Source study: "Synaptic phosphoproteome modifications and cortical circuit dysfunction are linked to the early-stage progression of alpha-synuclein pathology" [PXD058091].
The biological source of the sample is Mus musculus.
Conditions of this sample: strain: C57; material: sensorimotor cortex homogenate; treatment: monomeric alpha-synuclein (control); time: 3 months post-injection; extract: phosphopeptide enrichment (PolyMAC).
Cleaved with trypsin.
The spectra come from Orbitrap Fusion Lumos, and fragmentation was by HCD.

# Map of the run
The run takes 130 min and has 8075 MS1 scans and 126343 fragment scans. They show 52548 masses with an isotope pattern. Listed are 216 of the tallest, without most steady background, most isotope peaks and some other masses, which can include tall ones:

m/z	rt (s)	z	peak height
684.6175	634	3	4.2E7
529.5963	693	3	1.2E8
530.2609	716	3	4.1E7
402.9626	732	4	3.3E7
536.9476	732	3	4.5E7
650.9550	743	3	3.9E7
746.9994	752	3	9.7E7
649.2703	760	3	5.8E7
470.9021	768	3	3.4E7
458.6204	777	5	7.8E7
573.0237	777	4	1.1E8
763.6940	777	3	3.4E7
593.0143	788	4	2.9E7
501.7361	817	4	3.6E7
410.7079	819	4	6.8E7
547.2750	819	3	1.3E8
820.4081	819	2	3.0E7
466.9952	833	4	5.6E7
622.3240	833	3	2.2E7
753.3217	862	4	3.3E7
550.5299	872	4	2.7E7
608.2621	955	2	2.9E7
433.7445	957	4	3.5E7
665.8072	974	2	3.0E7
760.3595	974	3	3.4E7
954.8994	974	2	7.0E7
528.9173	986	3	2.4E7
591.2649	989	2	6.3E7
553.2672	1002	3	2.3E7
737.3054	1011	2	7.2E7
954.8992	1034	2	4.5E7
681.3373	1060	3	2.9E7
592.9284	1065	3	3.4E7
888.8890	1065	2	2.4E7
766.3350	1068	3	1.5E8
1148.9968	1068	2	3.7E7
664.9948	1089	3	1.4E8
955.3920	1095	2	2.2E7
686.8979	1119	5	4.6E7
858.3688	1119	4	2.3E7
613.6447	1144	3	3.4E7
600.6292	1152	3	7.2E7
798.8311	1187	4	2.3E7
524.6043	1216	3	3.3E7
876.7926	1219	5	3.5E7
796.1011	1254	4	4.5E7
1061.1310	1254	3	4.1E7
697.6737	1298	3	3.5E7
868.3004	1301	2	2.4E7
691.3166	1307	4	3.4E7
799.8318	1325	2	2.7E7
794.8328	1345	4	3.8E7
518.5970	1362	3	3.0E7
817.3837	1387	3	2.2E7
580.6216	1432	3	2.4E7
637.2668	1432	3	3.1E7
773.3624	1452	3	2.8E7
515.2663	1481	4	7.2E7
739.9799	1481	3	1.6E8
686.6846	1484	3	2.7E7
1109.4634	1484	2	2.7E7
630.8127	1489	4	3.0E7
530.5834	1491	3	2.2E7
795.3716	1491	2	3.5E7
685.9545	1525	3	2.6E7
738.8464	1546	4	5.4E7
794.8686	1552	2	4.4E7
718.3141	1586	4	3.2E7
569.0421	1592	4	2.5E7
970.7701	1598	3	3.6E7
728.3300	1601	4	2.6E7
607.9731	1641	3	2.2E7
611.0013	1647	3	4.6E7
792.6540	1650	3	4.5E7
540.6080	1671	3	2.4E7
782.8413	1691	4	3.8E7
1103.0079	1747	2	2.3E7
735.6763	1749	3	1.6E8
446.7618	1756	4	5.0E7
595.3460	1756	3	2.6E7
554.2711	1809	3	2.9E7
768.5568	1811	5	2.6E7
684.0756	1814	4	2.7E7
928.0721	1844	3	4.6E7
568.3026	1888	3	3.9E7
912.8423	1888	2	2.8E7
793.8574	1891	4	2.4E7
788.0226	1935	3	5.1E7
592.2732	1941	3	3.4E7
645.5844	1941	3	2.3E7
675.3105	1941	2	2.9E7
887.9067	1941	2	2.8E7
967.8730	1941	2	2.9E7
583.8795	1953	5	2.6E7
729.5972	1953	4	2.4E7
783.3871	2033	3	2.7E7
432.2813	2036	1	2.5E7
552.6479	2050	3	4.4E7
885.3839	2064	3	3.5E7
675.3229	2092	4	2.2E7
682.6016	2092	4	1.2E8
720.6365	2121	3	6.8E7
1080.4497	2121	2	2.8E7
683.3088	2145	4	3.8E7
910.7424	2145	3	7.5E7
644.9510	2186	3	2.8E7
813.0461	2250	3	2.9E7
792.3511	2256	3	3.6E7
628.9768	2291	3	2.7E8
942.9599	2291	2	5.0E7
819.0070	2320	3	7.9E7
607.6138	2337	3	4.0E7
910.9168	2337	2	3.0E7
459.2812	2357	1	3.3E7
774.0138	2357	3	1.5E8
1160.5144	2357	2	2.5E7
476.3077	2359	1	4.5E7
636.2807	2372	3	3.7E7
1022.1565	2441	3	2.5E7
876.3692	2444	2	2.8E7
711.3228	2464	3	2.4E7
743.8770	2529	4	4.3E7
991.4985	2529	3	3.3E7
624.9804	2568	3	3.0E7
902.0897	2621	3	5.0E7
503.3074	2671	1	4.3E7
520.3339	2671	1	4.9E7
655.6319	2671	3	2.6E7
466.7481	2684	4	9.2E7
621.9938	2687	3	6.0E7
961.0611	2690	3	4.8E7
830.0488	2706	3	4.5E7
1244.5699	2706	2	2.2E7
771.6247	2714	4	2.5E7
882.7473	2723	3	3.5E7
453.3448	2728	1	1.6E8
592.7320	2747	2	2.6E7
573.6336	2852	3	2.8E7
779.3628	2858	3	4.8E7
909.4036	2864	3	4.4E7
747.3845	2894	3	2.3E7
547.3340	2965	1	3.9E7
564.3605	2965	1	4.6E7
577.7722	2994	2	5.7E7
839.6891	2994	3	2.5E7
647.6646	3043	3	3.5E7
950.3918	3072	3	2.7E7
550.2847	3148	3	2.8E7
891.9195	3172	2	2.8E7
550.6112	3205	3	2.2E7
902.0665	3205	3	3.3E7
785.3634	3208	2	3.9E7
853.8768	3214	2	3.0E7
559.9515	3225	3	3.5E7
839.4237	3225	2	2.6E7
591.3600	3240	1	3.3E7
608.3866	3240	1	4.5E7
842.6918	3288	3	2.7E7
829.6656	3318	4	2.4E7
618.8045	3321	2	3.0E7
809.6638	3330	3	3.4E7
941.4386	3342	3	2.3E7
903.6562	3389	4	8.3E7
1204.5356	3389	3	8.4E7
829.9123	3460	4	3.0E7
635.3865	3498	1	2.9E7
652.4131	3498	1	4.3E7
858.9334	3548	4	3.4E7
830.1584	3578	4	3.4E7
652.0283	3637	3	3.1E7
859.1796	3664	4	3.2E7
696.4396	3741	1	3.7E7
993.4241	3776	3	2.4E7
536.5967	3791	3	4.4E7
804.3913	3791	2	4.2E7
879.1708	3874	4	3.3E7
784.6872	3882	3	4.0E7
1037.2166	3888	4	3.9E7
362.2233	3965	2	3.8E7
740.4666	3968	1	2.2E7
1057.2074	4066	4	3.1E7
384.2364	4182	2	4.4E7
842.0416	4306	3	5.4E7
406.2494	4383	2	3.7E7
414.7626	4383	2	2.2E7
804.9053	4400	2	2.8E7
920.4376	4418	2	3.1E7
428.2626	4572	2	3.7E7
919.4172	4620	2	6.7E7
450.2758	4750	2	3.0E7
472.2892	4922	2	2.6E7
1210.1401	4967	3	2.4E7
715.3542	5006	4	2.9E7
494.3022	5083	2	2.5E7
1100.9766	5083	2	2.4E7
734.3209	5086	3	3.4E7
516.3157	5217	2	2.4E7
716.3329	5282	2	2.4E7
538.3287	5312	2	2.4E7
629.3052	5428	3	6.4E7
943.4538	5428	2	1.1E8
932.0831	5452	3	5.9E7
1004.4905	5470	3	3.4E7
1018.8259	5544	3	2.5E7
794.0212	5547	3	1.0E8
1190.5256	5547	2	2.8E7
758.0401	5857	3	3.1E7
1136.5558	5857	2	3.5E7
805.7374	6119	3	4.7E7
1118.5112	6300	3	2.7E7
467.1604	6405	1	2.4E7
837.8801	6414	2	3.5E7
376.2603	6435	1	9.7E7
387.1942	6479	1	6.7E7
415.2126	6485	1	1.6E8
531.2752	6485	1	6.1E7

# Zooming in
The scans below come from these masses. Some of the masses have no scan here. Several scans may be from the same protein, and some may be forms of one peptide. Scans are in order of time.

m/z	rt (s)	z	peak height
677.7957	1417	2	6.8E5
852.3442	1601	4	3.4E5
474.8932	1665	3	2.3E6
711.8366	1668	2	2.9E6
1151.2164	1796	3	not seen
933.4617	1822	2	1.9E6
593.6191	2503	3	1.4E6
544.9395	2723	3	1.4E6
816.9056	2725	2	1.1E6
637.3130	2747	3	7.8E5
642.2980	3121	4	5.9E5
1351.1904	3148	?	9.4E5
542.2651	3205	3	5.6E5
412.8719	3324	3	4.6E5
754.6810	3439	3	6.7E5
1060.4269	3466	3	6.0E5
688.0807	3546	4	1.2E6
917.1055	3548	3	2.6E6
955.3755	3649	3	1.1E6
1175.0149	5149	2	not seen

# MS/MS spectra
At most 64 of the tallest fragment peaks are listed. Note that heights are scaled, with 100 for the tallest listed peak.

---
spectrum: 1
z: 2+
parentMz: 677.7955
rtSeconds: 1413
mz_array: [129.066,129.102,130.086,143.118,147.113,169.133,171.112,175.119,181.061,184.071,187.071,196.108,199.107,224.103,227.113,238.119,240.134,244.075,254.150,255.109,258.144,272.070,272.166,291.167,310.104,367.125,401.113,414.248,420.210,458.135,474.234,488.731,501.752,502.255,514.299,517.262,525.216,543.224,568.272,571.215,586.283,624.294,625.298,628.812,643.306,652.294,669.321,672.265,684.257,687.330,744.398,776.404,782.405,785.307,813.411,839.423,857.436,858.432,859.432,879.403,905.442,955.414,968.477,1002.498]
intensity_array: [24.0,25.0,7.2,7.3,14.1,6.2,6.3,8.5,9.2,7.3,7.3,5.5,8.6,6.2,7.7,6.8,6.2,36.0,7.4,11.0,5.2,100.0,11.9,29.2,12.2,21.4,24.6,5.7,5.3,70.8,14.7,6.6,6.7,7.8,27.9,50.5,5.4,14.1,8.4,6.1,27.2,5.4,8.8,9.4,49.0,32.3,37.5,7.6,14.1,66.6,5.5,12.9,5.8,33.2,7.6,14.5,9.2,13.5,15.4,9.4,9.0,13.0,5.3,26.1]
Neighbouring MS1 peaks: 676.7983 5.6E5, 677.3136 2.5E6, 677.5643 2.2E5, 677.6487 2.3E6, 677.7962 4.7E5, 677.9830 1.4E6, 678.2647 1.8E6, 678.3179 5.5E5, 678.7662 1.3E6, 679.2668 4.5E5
Rank 1: GGS[+79.9663]APEGAAYAAPR
How sure: 90%
Protein: Catenin delta-2 (Ctnnd2, O35927)
Peak annotations:
175.119,y1+
184.071,b3-H3PO4+
255.109,b4-H3PO4+
414.248,y4+
501.752,y10++
502.255,y10++ iso1
776.404,y8+
905.442,y9+
1002.498,y10+

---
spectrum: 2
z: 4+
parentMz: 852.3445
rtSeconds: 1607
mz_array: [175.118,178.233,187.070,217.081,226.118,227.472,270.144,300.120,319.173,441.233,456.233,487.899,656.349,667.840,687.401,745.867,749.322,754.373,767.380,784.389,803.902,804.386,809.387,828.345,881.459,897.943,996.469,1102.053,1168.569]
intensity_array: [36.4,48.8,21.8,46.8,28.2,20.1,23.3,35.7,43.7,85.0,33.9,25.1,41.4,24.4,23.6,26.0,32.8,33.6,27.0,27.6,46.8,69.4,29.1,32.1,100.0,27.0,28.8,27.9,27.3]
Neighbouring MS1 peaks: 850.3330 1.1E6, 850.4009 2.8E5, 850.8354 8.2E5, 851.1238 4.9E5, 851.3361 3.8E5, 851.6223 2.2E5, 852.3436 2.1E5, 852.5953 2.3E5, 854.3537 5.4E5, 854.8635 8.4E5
Rank 1: DAKEMQDKAES[+79.9663]ES[+79.9663]DGQAEETADPQSLHSGR
How sure: 80%
Runners-up: DAKEMQDKAES[+79.9663]ESDGQAEET[+79.9663]ADPQSLHSGR - 5%
The doubt is over which residue is modified.
Protein: Eukaryotic translation initiation factor 4 gamma 3 (Eif4g3, Q80XI3)
Peak annotations, assuming the first:
175.118,y1+
187.070,b2+
226.118,PQ internal
319.173,y3+
441.233,y8++
456.233,y4+
656.349,y6+
767.380,y7-NH3+
804.386,y15-H2O++
881.459,y8+
996.469,y9+
1168.569,y11+

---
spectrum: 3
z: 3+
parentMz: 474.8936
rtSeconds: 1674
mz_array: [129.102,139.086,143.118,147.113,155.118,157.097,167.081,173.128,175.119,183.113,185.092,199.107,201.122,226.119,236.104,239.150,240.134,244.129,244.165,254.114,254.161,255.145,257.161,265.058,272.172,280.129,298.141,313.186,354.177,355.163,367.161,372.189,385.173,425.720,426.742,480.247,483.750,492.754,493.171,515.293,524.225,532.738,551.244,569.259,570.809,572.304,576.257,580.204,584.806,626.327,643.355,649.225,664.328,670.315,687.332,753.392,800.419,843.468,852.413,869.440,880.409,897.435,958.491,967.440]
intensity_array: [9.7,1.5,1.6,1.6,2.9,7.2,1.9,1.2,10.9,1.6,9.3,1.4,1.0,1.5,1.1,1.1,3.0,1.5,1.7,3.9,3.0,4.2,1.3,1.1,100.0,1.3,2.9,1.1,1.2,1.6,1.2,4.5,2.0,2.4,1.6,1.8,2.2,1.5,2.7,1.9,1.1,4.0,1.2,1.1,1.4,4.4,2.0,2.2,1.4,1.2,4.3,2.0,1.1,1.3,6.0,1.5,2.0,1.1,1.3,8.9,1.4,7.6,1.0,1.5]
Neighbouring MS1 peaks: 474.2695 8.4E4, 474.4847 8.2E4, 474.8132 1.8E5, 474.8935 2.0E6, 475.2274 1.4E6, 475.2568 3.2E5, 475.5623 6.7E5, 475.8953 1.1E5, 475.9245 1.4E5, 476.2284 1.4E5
Rank 1: SPS[+79.9663]IDSIQKDPR
How sure: 55%
Runners-up: S[+79.9663]PSIDSIQKDPR - 45%
The doubt is over which residue is modified.
Protein: Catenin delta-2 (Ctnnd2, O35927) (or a close relative)
Peak annotations, assuming the first:
157.097,a2+
167.081,b2-H2O+
173.128,SI-CO internal
175.119,y1+
183.113,SI-H2O internal
185.092,b2+
201.122,SI internal
244.129,KD internal
254.114,b3-H3PO4+
254.161,y2-H2O+
255.145,y2-NH3+
257.161,QK internal
265.058,PS[+79.9663] internal
272.172,y2+
372.189,QKD internal
493.171,PS[+79.9663]ID internal
515.293,y4+
569.259,b6-H3PO4+
570.809,y10-H3PO4++
576.257,b10++
580.204,b5+
626.327,y5-NH3+
643.355,y5+
649.225,b6-H2O+
843.468,y7+
958.491,y8+

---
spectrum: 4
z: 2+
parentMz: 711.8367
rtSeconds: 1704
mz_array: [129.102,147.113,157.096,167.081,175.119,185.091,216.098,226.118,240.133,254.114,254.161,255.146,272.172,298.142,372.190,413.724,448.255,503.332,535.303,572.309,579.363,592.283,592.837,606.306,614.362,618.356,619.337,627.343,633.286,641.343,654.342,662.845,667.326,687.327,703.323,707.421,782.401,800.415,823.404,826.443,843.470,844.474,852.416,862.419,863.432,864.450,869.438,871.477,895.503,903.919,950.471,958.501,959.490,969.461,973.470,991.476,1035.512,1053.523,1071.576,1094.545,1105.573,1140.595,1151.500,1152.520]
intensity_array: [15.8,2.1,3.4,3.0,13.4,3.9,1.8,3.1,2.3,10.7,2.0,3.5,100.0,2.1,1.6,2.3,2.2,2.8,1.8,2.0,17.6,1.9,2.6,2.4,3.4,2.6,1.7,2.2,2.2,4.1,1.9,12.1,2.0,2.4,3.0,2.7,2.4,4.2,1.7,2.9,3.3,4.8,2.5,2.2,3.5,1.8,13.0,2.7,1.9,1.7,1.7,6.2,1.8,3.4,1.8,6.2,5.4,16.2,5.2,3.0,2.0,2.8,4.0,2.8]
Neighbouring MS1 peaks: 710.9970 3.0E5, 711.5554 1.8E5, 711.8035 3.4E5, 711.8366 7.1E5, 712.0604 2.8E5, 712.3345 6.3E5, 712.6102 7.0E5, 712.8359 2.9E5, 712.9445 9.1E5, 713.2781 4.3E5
Rank 1: SPS[+79.9663]IDSIQKDPR
How sure: 65%
Runners-up: S[+79.9663]PSIDSIQKDPR - 35%
The doubt is over which residue is modified.
Protein: Catenin delta-2 (Ctnnd2, O35927) (or a close relative)
Peak annotations, assuming the first:
157.096,a2+
167.081,b2-H2O+
175.119,y1+
185.091,b2+
254.114,b3-H3PO4+
254.161,y2-H2O+
255.146,y2-NH3+
272.172,y2+
372.190,QKD internal
413.724,y7-NH3++
619.337,y11-H3PO4++
662.845,parent-H3PO4++
703.323,parent-NH3++
826.443,y7-NH3+
843.470,y7+
958.501,y8+
1053.523,b10-H3PO4+
1071.576,y9+
1140.595,y10-H3PO4+
1151.500,b10+

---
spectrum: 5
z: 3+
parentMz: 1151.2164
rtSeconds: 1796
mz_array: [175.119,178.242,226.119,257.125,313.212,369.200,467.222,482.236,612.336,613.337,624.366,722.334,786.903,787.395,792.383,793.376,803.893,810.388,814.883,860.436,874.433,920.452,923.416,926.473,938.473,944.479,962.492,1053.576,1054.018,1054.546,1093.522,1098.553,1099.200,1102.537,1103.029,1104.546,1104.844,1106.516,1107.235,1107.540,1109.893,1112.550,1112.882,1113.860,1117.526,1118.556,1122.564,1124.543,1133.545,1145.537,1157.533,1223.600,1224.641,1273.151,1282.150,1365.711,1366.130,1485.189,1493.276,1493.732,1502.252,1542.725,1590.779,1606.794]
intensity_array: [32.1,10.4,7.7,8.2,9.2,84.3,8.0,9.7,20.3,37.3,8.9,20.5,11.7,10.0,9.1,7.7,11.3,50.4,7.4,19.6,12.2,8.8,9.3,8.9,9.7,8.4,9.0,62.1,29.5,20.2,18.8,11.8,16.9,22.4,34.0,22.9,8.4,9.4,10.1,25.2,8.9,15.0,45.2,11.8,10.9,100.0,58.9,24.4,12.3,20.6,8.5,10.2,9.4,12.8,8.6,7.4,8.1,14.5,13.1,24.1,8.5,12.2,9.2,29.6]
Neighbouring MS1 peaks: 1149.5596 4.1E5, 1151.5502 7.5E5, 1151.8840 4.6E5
Rank 1: RRS[+79.9663]LEPSENVHGAGGAFPASQTPSKPASADGHR
How sure: 90%
Protein: Proto-oncogene tyrosine-protein kinase Src (Src, P05480)
Peak annotations:
175.119,y1+
257.125,AGGA internal
313.212,b2+
369.200,y3+
624.366,b5-H3PO4+
722.334,b5+
792.383,y8-H2O+
803.893,y16++
810.388,y8+
874.433,b17-H3PO4++
920.452,y9-H2O+
923.416,b17++
938.473,y9+
1093.522,y23-H2O++
1102.537,y23++
1103.029,y23++ iso1
1104.546,y11-H2O+
1106.516,b21-NH3++
1118.556,parent-H3PO4+++
1122.564,y11+
1145.537,parent-NH3+++
1223.600,y12+
1606.794,y16+

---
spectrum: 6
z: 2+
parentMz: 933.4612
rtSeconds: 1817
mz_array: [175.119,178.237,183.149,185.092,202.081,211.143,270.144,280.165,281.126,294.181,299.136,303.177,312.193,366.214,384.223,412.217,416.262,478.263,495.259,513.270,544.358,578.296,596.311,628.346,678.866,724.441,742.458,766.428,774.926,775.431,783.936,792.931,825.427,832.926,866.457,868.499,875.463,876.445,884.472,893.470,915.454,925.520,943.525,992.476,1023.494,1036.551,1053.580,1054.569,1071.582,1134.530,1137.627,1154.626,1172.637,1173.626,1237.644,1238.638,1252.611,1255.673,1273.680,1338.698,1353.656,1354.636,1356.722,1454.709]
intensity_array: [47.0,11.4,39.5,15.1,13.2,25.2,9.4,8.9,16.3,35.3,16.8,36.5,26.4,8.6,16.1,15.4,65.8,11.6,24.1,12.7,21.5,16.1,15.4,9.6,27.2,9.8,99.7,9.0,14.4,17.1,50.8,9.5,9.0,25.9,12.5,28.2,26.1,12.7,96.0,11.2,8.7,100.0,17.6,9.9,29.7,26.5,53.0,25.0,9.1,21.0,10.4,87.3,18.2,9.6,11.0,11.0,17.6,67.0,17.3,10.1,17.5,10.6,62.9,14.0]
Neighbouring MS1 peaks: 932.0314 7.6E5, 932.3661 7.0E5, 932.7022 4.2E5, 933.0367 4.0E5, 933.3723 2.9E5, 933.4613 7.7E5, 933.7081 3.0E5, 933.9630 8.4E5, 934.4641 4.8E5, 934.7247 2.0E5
Rank 1: GGSPLTTTQGGS[+79.9663]PTKLQR
How sure: 99%
Protein: Catenin delta-2 (Ctnnd2, O35927)
Peak annotations:
175.119,y1+
183.149,PL-CO internal
185.092,SP internal
202.081,b3+
211.143,PL internal
281.126,b4-H2O+
294.181,PLT-H2O internal
299.136,b4+
303.177,y2+
312.193,PLT internal
384.223,a5+
412.217,b5+
416.262,y3+
495.259,b6-H2O+
513.270,b6+
544.358,y4+
596.311,b7-H2O+
628.346,y12-H3PO4++
678.866,y13-H3PO4++
724.441,y6-H2O+
742.458,y6+
783.936,y15-H3PO4++
832.926,y15++
868.499,y8-H3PO4+
876.445,y16++
884.472,parent-H3PO4++
925.520,y9-H3PO4+
1023.494,y9+
1053.580,y10-H3PO4+
1134.530,y10-NH3+
1154.626,y11-H3PO4+
1252.611,y11+
1255.673,y12-H3PO4+
1353.656,y12+
1356.722,y13-H3PO4+
1454.709,y13+

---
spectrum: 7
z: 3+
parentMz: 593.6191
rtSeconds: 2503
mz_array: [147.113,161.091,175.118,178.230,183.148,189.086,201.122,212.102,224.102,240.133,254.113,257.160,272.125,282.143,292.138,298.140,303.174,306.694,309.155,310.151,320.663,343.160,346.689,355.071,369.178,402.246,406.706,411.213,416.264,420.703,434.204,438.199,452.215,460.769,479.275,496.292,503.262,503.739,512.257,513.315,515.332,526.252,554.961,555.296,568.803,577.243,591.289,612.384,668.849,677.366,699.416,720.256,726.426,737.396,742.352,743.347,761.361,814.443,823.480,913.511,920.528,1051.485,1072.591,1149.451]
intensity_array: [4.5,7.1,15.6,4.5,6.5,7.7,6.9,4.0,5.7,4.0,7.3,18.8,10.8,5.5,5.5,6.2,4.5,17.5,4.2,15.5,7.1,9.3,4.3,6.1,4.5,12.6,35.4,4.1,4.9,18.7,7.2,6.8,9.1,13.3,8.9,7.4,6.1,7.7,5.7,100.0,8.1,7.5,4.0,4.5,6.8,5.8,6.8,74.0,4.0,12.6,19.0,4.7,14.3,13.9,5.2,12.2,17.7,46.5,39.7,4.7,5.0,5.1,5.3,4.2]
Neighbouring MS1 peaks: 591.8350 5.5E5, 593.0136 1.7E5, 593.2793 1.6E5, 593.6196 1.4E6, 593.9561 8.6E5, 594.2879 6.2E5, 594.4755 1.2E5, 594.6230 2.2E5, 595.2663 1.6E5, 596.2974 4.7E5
Rank 1: TSTAPSS[+79.9663]PGVDSVPLQR
How sure: 85%
Runners-up: TSTAPS[+79.9663]SPGVDSVPLQR - 5%
The doubt is over which residue is modified.
Protein: Catenin delta-2 (Ctnnd2, O35927)
Peak annotations, assuming the first:
161.091,a2+
175.118,y1+
189.086,b2+
257.160,y4++
272.125,b3-H2O+
303.174,y2+
306.694,y5++
343.160,b4-H2O+
369.178,PGVD internal
416.264,y3+
496.292,y4-NH3+
513.315,y4+
568.803,y11-H3PO4++
612.384,y5+
699.416,y6+
814.443,y7+
913.511,y8+
1149.451,b12-H2O+

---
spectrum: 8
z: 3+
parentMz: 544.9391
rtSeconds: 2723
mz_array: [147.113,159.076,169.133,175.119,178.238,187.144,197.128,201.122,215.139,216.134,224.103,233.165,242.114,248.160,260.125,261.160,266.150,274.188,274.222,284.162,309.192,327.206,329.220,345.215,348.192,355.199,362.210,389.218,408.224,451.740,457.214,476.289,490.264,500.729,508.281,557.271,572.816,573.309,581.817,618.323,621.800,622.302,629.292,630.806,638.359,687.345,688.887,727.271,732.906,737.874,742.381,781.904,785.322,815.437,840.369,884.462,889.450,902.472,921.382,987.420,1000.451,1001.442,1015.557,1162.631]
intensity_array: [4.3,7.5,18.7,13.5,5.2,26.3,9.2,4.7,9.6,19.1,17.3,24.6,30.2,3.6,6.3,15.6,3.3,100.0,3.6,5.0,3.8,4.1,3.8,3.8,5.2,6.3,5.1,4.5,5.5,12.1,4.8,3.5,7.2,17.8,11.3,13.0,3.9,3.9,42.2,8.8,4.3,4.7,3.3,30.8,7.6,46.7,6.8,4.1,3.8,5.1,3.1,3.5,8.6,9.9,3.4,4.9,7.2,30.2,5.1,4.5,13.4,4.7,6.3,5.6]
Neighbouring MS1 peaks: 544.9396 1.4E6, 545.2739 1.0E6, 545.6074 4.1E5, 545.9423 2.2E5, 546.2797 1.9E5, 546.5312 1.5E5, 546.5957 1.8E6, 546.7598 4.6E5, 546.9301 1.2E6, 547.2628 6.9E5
Rank 1: ASTIFLSKS[+79.9663]QTDVR
How sure: 99%
Protein: Cyclin-Y (Ccny, Q8BGU5) (or a close relative)
Peak annotations:
159.076,b2+
175.119,y1+
187.144,TI-CO internal
197.128,TI-H2O internal
201.122,LS internal
215.139,TI internal
216.134,SK internal
233.165,IF-CO internal
242.114,b3-H2O+
260.125,b3+
261.160,IF internal
274.188,y2+
329.220,LSK internal
348.192,FLS internal
355.199,b4-H2O+
362.210,TIF internal
389.218,y3+
408.224,y7-H3PO4++
451.740,y8-H3PO4++
457.214,y7++
476.289,FLSK internal
490.264,y4+
500.729,y8++
508.281,y9-H3PO4++
557.271,y9++
581.817,y10-H3PO4++
618.323,y5+
621.800,y10-H2O++
622.302,y10-H2O++ iso1
630.806,y10++
638.359,y11-H3PO4++
687.345,y11++
688.887,y12-H3PO4++
737.874,y12++
785.322,y6+
815.437,y7-H3PO4+
902.472,y8-H3PO4+
1000.451,y8+
1015.557,y9-H3PO4+
1162.631,y10-H3PO4+

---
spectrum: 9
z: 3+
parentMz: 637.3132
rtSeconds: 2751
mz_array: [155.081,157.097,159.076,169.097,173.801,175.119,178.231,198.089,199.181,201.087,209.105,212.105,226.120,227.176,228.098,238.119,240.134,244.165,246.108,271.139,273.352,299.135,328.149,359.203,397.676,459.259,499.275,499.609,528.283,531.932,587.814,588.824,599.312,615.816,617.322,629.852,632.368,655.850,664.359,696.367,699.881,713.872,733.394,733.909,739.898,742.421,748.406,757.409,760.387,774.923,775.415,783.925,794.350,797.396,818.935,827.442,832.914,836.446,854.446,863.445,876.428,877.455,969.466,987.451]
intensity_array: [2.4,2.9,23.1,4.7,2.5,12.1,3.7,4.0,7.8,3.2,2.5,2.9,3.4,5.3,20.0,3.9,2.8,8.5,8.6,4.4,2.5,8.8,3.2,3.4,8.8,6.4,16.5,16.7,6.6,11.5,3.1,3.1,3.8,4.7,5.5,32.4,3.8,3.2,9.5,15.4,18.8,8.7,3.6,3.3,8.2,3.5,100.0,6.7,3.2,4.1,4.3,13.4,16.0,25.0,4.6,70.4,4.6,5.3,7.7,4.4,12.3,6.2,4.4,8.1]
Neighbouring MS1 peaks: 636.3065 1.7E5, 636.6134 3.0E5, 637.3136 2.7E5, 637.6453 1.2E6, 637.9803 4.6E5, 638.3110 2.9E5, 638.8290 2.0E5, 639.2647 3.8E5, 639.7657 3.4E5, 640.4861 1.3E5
Rank 1: SASAPAS[+79.9663]PREMISLKER
How sure: 99%
Protein: Catenin delta-2 (Ctnnd2, O35927)
Peak annotations:
159.076,b2+
169.097,AP internal
175.119,y1+
228.098,b3-H2O+
240.134,APA internal
246.108,b3+
299.135,b4-H2O+
629.852,y10++
632.368,y5+
664.359,y11-H3PO4++
699.881,y12-H3PO4++
748.406,y13-H3PO4++
783.925,y14-H3PO4++
797.396,y13++
827.442,y15-H3PO4++
832.914,y14++
876.428,y15++

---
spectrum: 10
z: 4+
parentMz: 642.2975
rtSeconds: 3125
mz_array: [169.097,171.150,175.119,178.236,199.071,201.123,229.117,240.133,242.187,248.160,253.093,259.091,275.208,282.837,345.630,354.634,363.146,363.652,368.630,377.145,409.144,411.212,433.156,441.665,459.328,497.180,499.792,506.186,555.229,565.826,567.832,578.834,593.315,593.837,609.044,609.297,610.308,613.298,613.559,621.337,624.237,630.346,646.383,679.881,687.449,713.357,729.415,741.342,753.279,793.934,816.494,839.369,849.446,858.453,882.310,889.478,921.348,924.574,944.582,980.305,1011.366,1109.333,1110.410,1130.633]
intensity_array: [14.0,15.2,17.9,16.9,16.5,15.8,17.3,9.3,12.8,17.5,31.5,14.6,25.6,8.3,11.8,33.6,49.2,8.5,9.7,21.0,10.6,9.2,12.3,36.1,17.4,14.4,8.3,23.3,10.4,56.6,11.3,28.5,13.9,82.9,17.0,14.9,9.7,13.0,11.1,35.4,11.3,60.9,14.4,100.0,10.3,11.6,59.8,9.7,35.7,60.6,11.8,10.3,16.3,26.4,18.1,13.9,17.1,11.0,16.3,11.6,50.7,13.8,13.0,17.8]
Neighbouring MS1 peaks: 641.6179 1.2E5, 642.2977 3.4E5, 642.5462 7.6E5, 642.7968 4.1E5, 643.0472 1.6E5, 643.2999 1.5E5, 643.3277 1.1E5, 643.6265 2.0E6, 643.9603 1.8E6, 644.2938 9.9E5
Rank 1: DHS[+79.9663]SQSEEEVVEGEKEVEALKK
How sure: 50%
Runners-up: DHSS[+79.9663]QSEEEVVEGEKEVEALKK - 30%; DHSSQS[+79.9663]EEEVVEGEKEVEALKK - 15%
The doubt is over which residue is modified.
Protein: BCL2/adenovirus E1B 19 kDa protein-interacting protein 3-like (Bnip3l, Q9Z2F7)
Peak annotations, assuming the first:
201.123,EV-CO internal
229.117,EV internal
242.187,LK internal
253.093,b2+
259.091,EE internal
275.208,y2+
377.145,b7-H3PO4++
409.144,b4-H3PO4+
441.665,b8-H3PO4++
459.328,y4+
506.186,b9-H3PO4++
565.826,y10++
621.337,y11-H2O++
624.237,b6-H3PO4+
630.346,y11++
679.881,y12++
687.449,y6+
729.415,y13++
753.279,b7-H3PO4+
793.934,y14++
816.494,y7+
849.446,y15-H2O++
858.453,y15++
882.310,b8-H3PO4+
944.582,y8+
980.305,b8+
1011.366,b9-H3PO4+
1109.333,b9+
1130.633,y10+

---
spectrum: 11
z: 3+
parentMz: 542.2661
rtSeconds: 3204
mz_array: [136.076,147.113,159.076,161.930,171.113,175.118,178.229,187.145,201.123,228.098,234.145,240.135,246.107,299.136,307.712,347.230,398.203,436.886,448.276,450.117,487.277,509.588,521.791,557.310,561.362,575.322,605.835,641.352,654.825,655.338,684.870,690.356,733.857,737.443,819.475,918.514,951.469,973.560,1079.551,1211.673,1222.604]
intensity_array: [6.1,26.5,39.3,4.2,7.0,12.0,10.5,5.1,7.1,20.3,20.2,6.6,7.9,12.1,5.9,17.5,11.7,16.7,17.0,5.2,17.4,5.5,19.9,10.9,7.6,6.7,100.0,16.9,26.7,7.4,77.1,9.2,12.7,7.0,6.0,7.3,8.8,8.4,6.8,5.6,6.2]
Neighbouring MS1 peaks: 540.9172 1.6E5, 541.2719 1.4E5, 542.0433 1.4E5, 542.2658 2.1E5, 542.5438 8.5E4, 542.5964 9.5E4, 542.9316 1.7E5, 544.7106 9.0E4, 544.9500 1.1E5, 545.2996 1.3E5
Against scan 9, the neutral mass is about 285.14 Da lighter. The peaks in common include scan 9's b2+ and b3+. Moved by the same mass, divided by the ion's charge: that scan's y5+ to 347.230 (y3+ here), y10++ to 487.277 (y8++ here), y13++ to 654.825 (y11++ here), y15++ to 733.857 (y13++ here).
Rank 1: SASAPAS[+79.9663]PREMISLK
How sure: 98%
Protein: Catenin delta-2 (Ctnnd2, O35927)
Peak annotations:
147.113,y1+
159.076,b2+
201.123,IS internal
228.098,b3-H2O+
240.135,APA internal
246.107,b3+
299.136,b4-H2O+
347.230,y3+
487.277,y8++
521.791,y9-H3PO4++
557.310,y10-H3PO4++
605.835,y11-H3PO4++
641.352,y12-H3PO4++
654.825,y11++
684.870,y13-H3PO4++
733.857,y13++
973.560,y8+

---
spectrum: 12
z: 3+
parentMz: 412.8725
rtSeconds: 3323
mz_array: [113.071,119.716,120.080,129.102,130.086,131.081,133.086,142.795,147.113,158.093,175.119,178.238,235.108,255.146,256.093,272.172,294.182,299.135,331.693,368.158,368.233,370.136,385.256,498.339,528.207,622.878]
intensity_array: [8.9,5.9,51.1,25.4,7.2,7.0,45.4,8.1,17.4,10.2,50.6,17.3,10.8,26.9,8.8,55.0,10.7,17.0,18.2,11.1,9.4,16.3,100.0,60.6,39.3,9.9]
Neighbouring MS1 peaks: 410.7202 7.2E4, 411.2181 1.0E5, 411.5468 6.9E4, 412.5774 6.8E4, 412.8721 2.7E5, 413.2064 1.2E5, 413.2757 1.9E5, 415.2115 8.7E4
Rank 1: S[+79.9663]ASADNLILPR
How sure: 50%
Runners-up: SAS[+79.9663]ADNLILPR - 50%
The doubt is over which residue is modified.
Protein: Cyclin-Y (Ccny, Q8BGU5)
Peak annotations, assuming the first:
158.093,y1-NH3+
175.119,y1+
255.146,y2-NH3+
272.172,y2+
299.135,b4-H3PO4+
368.233,y3-NH3+
385.256,y3+
498.339,y4+
528.207,b6-H3PO4+

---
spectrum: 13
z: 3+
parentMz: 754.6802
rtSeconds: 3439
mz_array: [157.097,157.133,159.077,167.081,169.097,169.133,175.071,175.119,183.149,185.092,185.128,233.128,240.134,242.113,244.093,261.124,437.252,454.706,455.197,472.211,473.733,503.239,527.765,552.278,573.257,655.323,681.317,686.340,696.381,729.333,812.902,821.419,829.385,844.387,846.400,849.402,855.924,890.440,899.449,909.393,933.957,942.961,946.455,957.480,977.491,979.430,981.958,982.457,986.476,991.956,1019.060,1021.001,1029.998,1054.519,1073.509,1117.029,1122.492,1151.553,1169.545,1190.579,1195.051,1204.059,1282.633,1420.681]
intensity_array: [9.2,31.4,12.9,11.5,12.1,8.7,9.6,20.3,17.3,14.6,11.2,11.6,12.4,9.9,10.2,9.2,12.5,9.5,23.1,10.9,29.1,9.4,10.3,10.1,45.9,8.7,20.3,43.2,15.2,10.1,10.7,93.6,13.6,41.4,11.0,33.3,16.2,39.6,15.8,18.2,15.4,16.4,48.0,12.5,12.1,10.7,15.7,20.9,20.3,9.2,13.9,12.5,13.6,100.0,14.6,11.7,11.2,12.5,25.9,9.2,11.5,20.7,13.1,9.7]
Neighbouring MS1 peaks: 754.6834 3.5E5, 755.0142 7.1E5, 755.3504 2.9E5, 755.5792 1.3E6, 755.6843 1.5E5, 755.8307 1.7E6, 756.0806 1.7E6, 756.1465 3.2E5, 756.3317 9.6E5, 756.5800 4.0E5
Rank 1: ALQS[+79.9663]PEHHIDPIYEDRVY
How sure: 99%
Protein: Catenin delta-2 (Ctnnd2, O35927)
Peak annotations:
157.133,a2+
185.128,b2+
437.252,y3+
503.239,HHID internal
527.765,y8++
552.278,y4+
681.317,y5+
729.333,PEHHID internal
844.387,y6+
957.480,y7+
982.457,b16-H2O++
1054.519,y8+
1151.553,y9-H2O+
1169.545,y9+
1282.633,y10+

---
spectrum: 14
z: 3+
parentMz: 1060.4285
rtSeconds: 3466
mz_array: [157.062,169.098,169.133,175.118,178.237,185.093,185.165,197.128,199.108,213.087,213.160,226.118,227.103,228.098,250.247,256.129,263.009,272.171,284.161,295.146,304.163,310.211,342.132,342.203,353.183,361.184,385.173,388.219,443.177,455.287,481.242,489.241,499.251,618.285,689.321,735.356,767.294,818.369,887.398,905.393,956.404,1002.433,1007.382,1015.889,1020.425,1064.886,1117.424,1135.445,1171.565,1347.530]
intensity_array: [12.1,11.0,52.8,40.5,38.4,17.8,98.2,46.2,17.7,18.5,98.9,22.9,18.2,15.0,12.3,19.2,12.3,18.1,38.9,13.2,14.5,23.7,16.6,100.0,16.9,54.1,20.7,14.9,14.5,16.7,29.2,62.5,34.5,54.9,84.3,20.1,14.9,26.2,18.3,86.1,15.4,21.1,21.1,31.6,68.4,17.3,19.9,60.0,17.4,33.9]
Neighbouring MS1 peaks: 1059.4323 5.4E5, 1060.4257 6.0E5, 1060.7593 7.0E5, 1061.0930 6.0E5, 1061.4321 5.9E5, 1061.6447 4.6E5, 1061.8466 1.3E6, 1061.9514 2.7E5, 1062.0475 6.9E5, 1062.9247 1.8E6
Rank 1: LVELPVSSQPS[+79.9663]AEDSDT[+79.9663]EDDSEAEQGER
How sure: 25%
Runners-up: LVELPVSSQPSAEDS[+79.9663]DT[+79.9663]EDDSEAEQGER - 25%; LVELPVSS[+79.9663]QPSAEDSDT[+79.9663]EDDSEAEQGER - 10%; LVELPVS[+79.9663]SQPSAEDSDT[+79.9663]EDDSEAEQGER - 10%
The doubt is over which residue is modified.
Protein: E3 ubiquitin-protein ligase HERC2 (Herc2, Q4U2R1), if the peptide is right
Peak annotations, assuming the first:
169.133,PV-CO internal
175.118,y1+
185.165,a2+
197.128,PV internal
213.160,b2+
226.118,QP internal
284.161,PVS internal
304.163,y2+
310.211,LPV internal
342.203,b3+
361.184,y3+
455.287,b4+
489.241,y4+
499.251,PVSSQ internal
618.285,y5+
689.321,y6+
818.369,y7+
905.393,y8+
1020.425,y9+
1064.886,y19-H3PO4++
1135.445,y10+
1347.530,y12-H3PO4+

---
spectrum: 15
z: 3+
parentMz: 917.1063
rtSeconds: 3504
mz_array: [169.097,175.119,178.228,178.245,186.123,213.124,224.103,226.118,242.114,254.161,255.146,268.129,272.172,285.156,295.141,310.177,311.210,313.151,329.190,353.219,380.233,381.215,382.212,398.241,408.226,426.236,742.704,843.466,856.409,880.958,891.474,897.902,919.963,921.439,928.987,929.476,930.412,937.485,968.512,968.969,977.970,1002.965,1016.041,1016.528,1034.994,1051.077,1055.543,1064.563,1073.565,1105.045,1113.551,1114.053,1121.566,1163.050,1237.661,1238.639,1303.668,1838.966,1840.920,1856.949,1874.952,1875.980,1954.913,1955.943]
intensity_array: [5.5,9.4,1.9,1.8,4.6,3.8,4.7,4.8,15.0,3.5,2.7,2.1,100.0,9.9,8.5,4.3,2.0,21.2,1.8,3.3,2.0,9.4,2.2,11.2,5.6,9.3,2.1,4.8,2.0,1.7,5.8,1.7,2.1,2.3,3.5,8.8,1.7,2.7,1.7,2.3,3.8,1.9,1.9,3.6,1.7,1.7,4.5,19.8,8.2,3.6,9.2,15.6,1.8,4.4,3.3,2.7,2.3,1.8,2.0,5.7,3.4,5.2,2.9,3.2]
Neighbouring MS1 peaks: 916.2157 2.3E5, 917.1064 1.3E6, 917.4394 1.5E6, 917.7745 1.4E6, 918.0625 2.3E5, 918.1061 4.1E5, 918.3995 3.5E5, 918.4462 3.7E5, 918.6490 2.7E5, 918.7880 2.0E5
Rank 1: SGPALPPEGTLARS[+79.9663]PS[+79.9663]IDSIQKDPR
How sure: 60%
Runners-up: SGPALPPEGT[+79.9663]LARS[+79.9663]PSIDSIQKDPR - 20%; SGPALPPEGT[+79.9663]LARSPS[+79.9663]IDSIQKDPR - 5%
The doubt is over which residue is modified.
Protein: Catenin delta-2 (Ctnnd2, O35927)
Peak annotations, assuming the first:
169.097,PA internal
175.119,y1+
224.103,b3-H2O+
226.118,GPA internal
242.114,b3+
254.161,y2-H2O+
255.146,y2-NH3+
272.172,y2+
285.156,a4+
295.141,b4-H2O+
313.151,b4+
398.241,a5+
408.226,b5-H2O+
426.236,b5+
843.466,y7+
1073.565,b12-H2O+
1113.551,y20-H3PO4++
1114.053,y20-H3PO4++ iso1
1237.661,y11-H3PO4+

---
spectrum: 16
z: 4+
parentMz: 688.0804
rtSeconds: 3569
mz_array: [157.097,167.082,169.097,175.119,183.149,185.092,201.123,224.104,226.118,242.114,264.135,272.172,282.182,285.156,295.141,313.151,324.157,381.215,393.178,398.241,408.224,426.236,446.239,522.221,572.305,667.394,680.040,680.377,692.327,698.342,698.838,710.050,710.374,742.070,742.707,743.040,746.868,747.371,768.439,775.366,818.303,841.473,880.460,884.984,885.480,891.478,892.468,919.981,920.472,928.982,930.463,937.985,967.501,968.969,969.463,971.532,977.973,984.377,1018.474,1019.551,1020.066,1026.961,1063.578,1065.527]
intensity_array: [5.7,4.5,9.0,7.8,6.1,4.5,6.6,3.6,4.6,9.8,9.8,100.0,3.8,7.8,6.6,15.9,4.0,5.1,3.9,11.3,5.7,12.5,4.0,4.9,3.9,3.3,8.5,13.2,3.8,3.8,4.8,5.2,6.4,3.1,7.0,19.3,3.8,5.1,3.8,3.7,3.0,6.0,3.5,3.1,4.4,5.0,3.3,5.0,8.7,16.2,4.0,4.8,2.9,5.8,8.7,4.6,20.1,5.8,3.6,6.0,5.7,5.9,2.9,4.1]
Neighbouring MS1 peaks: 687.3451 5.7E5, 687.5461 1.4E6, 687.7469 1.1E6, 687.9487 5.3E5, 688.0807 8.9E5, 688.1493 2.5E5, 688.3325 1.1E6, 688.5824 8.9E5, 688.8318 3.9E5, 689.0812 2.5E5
Rank 1: SGPALPPEGTLARS[+79.9663]PSIDS[+79.9663]IQKDPR
How sure: 15%
Runners-up: SGPALPPEGTLARS[+79.9663]PS[+79.9663]IDSIQKDPR - 15%; SGPALPPEGT[+79.9663]LARS[+79.9663]PSIDSIQKDPR - 15%; SGPALPPEGTLARSPS[+79.9663]IDS[+79.9663]IQKDPR - 5%
The doubt is over which residue is modified.
Protein: Catenin delta-2 (Ctnnd2, O35927), if the peptide is right
Peak annotations, assuming the first:
175.119,y1+
224.104,b3-H2O+
226.118,GPA internal
242.114,b3+
272.172,y2+
282.182,PAL internal
285.156,a4+
295.141,b4-H2O+
313.151,b4+
324.157,PPE internal
398.241,a5+
408.224,b5-H2O+
426.236,b5+
698.838,b14-H2O++
747.371,b15-H2O++
775.366,y20+++

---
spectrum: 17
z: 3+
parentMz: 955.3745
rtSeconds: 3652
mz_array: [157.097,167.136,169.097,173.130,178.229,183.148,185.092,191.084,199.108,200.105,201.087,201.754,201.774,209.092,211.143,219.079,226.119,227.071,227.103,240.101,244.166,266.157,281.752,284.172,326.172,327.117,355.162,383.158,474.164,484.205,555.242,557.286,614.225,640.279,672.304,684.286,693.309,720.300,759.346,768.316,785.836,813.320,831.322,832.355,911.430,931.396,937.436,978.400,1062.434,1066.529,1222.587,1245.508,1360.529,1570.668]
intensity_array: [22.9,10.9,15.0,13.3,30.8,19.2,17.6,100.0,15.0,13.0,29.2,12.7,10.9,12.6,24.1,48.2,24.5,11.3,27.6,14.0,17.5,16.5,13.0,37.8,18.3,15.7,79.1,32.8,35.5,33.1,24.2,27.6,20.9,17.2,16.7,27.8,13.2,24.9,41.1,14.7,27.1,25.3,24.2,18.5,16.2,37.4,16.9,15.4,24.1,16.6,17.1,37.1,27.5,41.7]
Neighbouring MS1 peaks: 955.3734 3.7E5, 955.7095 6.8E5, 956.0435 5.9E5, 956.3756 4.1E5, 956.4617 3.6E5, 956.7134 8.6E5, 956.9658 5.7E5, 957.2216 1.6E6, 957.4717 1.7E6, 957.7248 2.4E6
Rank 1: SMFPSC[+57.0215]EGTAQPLDNS[+79.9663]MGDSDC[+57.0215]LHK
How sure: 90%
Protein: Cannabinoid receptor 1 (Cnr1, P47746)
Peak annotations:
191.084,a2+
219.079,b2+
284.172,y2+
326.172,PLD internal
474.164,PSC[+57.0215]E internal
557.286,y4+
759.346,y6+
785.836,y14-H3PO4++
931.396,y8+
1062.434,y9+
1245.508,y11-H3PO4+
1360.529,y12-H3PO4+
1570.668,y14-H3PO4+

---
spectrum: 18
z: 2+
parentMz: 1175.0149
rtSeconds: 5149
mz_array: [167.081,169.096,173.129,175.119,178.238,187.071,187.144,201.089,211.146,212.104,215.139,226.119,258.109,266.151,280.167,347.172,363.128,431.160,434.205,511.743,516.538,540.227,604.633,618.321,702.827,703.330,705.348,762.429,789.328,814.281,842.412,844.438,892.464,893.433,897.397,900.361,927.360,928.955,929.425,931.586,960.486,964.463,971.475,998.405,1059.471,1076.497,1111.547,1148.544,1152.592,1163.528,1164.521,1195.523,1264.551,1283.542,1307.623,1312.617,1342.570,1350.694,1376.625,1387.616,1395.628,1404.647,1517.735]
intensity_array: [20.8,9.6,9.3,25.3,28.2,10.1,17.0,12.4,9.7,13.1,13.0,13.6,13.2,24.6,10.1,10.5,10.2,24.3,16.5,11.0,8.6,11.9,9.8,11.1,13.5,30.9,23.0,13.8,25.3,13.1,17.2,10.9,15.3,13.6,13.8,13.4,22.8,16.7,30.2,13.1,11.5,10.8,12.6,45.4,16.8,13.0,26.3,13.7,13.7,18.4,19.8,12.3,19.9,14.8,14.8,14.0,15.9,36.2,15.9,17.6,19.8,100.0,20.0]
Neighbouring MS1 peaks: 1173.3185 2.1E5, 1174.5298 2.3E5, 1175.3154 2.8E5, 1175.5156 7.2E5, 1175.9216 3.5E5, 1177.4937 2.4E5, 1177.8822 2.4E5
Rank 1: unknown

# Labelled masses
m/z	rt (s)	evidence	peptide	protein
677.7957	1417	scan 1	GGS[+79.9663]APEGAAYAAPR	Ctnnd2
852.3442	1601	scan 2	DAKEMQDKAES[+79.9663]ES[+79.9663]DGQAEETADPQSLHSGR (site uncertain)	Eif4g3
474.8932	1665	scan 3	SPS[+79.9663]IDSIQKDPR (site uncertain)	Ctnnd2 (or a close relative)
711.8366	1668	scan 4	SPS[+79.9663]IDSIQKDPR (site uncertain)	Ctnnd2 (or a close relative)
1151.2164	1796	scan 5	RRS[+79.9663]LEPSENVHGAGGAFPASQTPSKPASADGHR	Src
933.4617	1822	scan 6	GGSPLTTTQGGS[+79.9663]PTKLQR	Ctnnd2
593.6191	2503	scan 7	TSTAPSS[+79.9663]PGVDSVPLQR (site uncertain)	Ctnnd2
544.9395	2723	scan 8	ASTIFLSKS[+79.9663]QTDVR	Ccny (or a close relative)
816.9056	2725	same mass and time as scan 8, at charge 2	ASTIFLSKS[+79.9663]QTDVR	Ccny (or a close relative)
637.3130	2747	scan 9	SASAPAS[+79.9663]PREMISLKER	Ctnnd2
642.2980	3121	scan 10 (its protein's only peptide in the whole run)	DHS[+79.9663]SQSEEEVVEGEKEVEALKK (site uncertain)	Bnip3l (rests on one peptide)
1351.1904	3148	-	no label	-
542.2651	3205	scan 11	SASAPAS[+79.9663]PREMISLK	Ctnnd2
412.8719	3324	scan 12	S[+79.9663]ASADNLILPR (site uncertain)	Ccny
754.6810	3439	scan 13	ALQS[+79.9663]PEHHIDPIYEDRVY	Ctnnd2
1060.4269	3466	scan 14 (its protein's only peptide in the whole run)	LVELPVSSQPS[+79.9663]AEDSDT[+79.9663]EDDSEAEQGER (only a guess)	Herc2, if the peptide is right (rests on one peptide)
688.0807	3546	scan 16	SGPALPPEGTLARS[+79.9663]PSIDS[+79.9663]IQKDPR (only a guess)	Ctnnd2, if the peptide is right
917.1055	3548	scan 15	SGPALPPEGTLARS[+79.9663]PS[+79.9663]IDSIQKDPR (site uncertain)	Ctnnd2
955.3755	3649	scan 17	SMFPSC[+57.0215]EGTAQPLDNS[+79.9663]MGDSDC[+57.0215]LHK	Cnr1
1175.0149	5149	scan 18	no label	-

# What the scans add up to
- Scans 1, 3, 4, 6, 7, 9, 11, 13 and 15: 8 peptides of Catenin delta-2 (Ctnnd2, O35927). These scans cover residues 262-293, 409-426, 452-468, 516-540 and 1092-1108 of its 1247 residues. 1 of the peptides could also come from a close relative. Scan 16 may belong here too.
- Scans 8 and 12: 2 peptides of Cyclin-Y (Ccny, Q8BGU5). These scans cover residues 65-78 and 324-334 of its 341 residues. 1 of the peptides could also come from a close relative.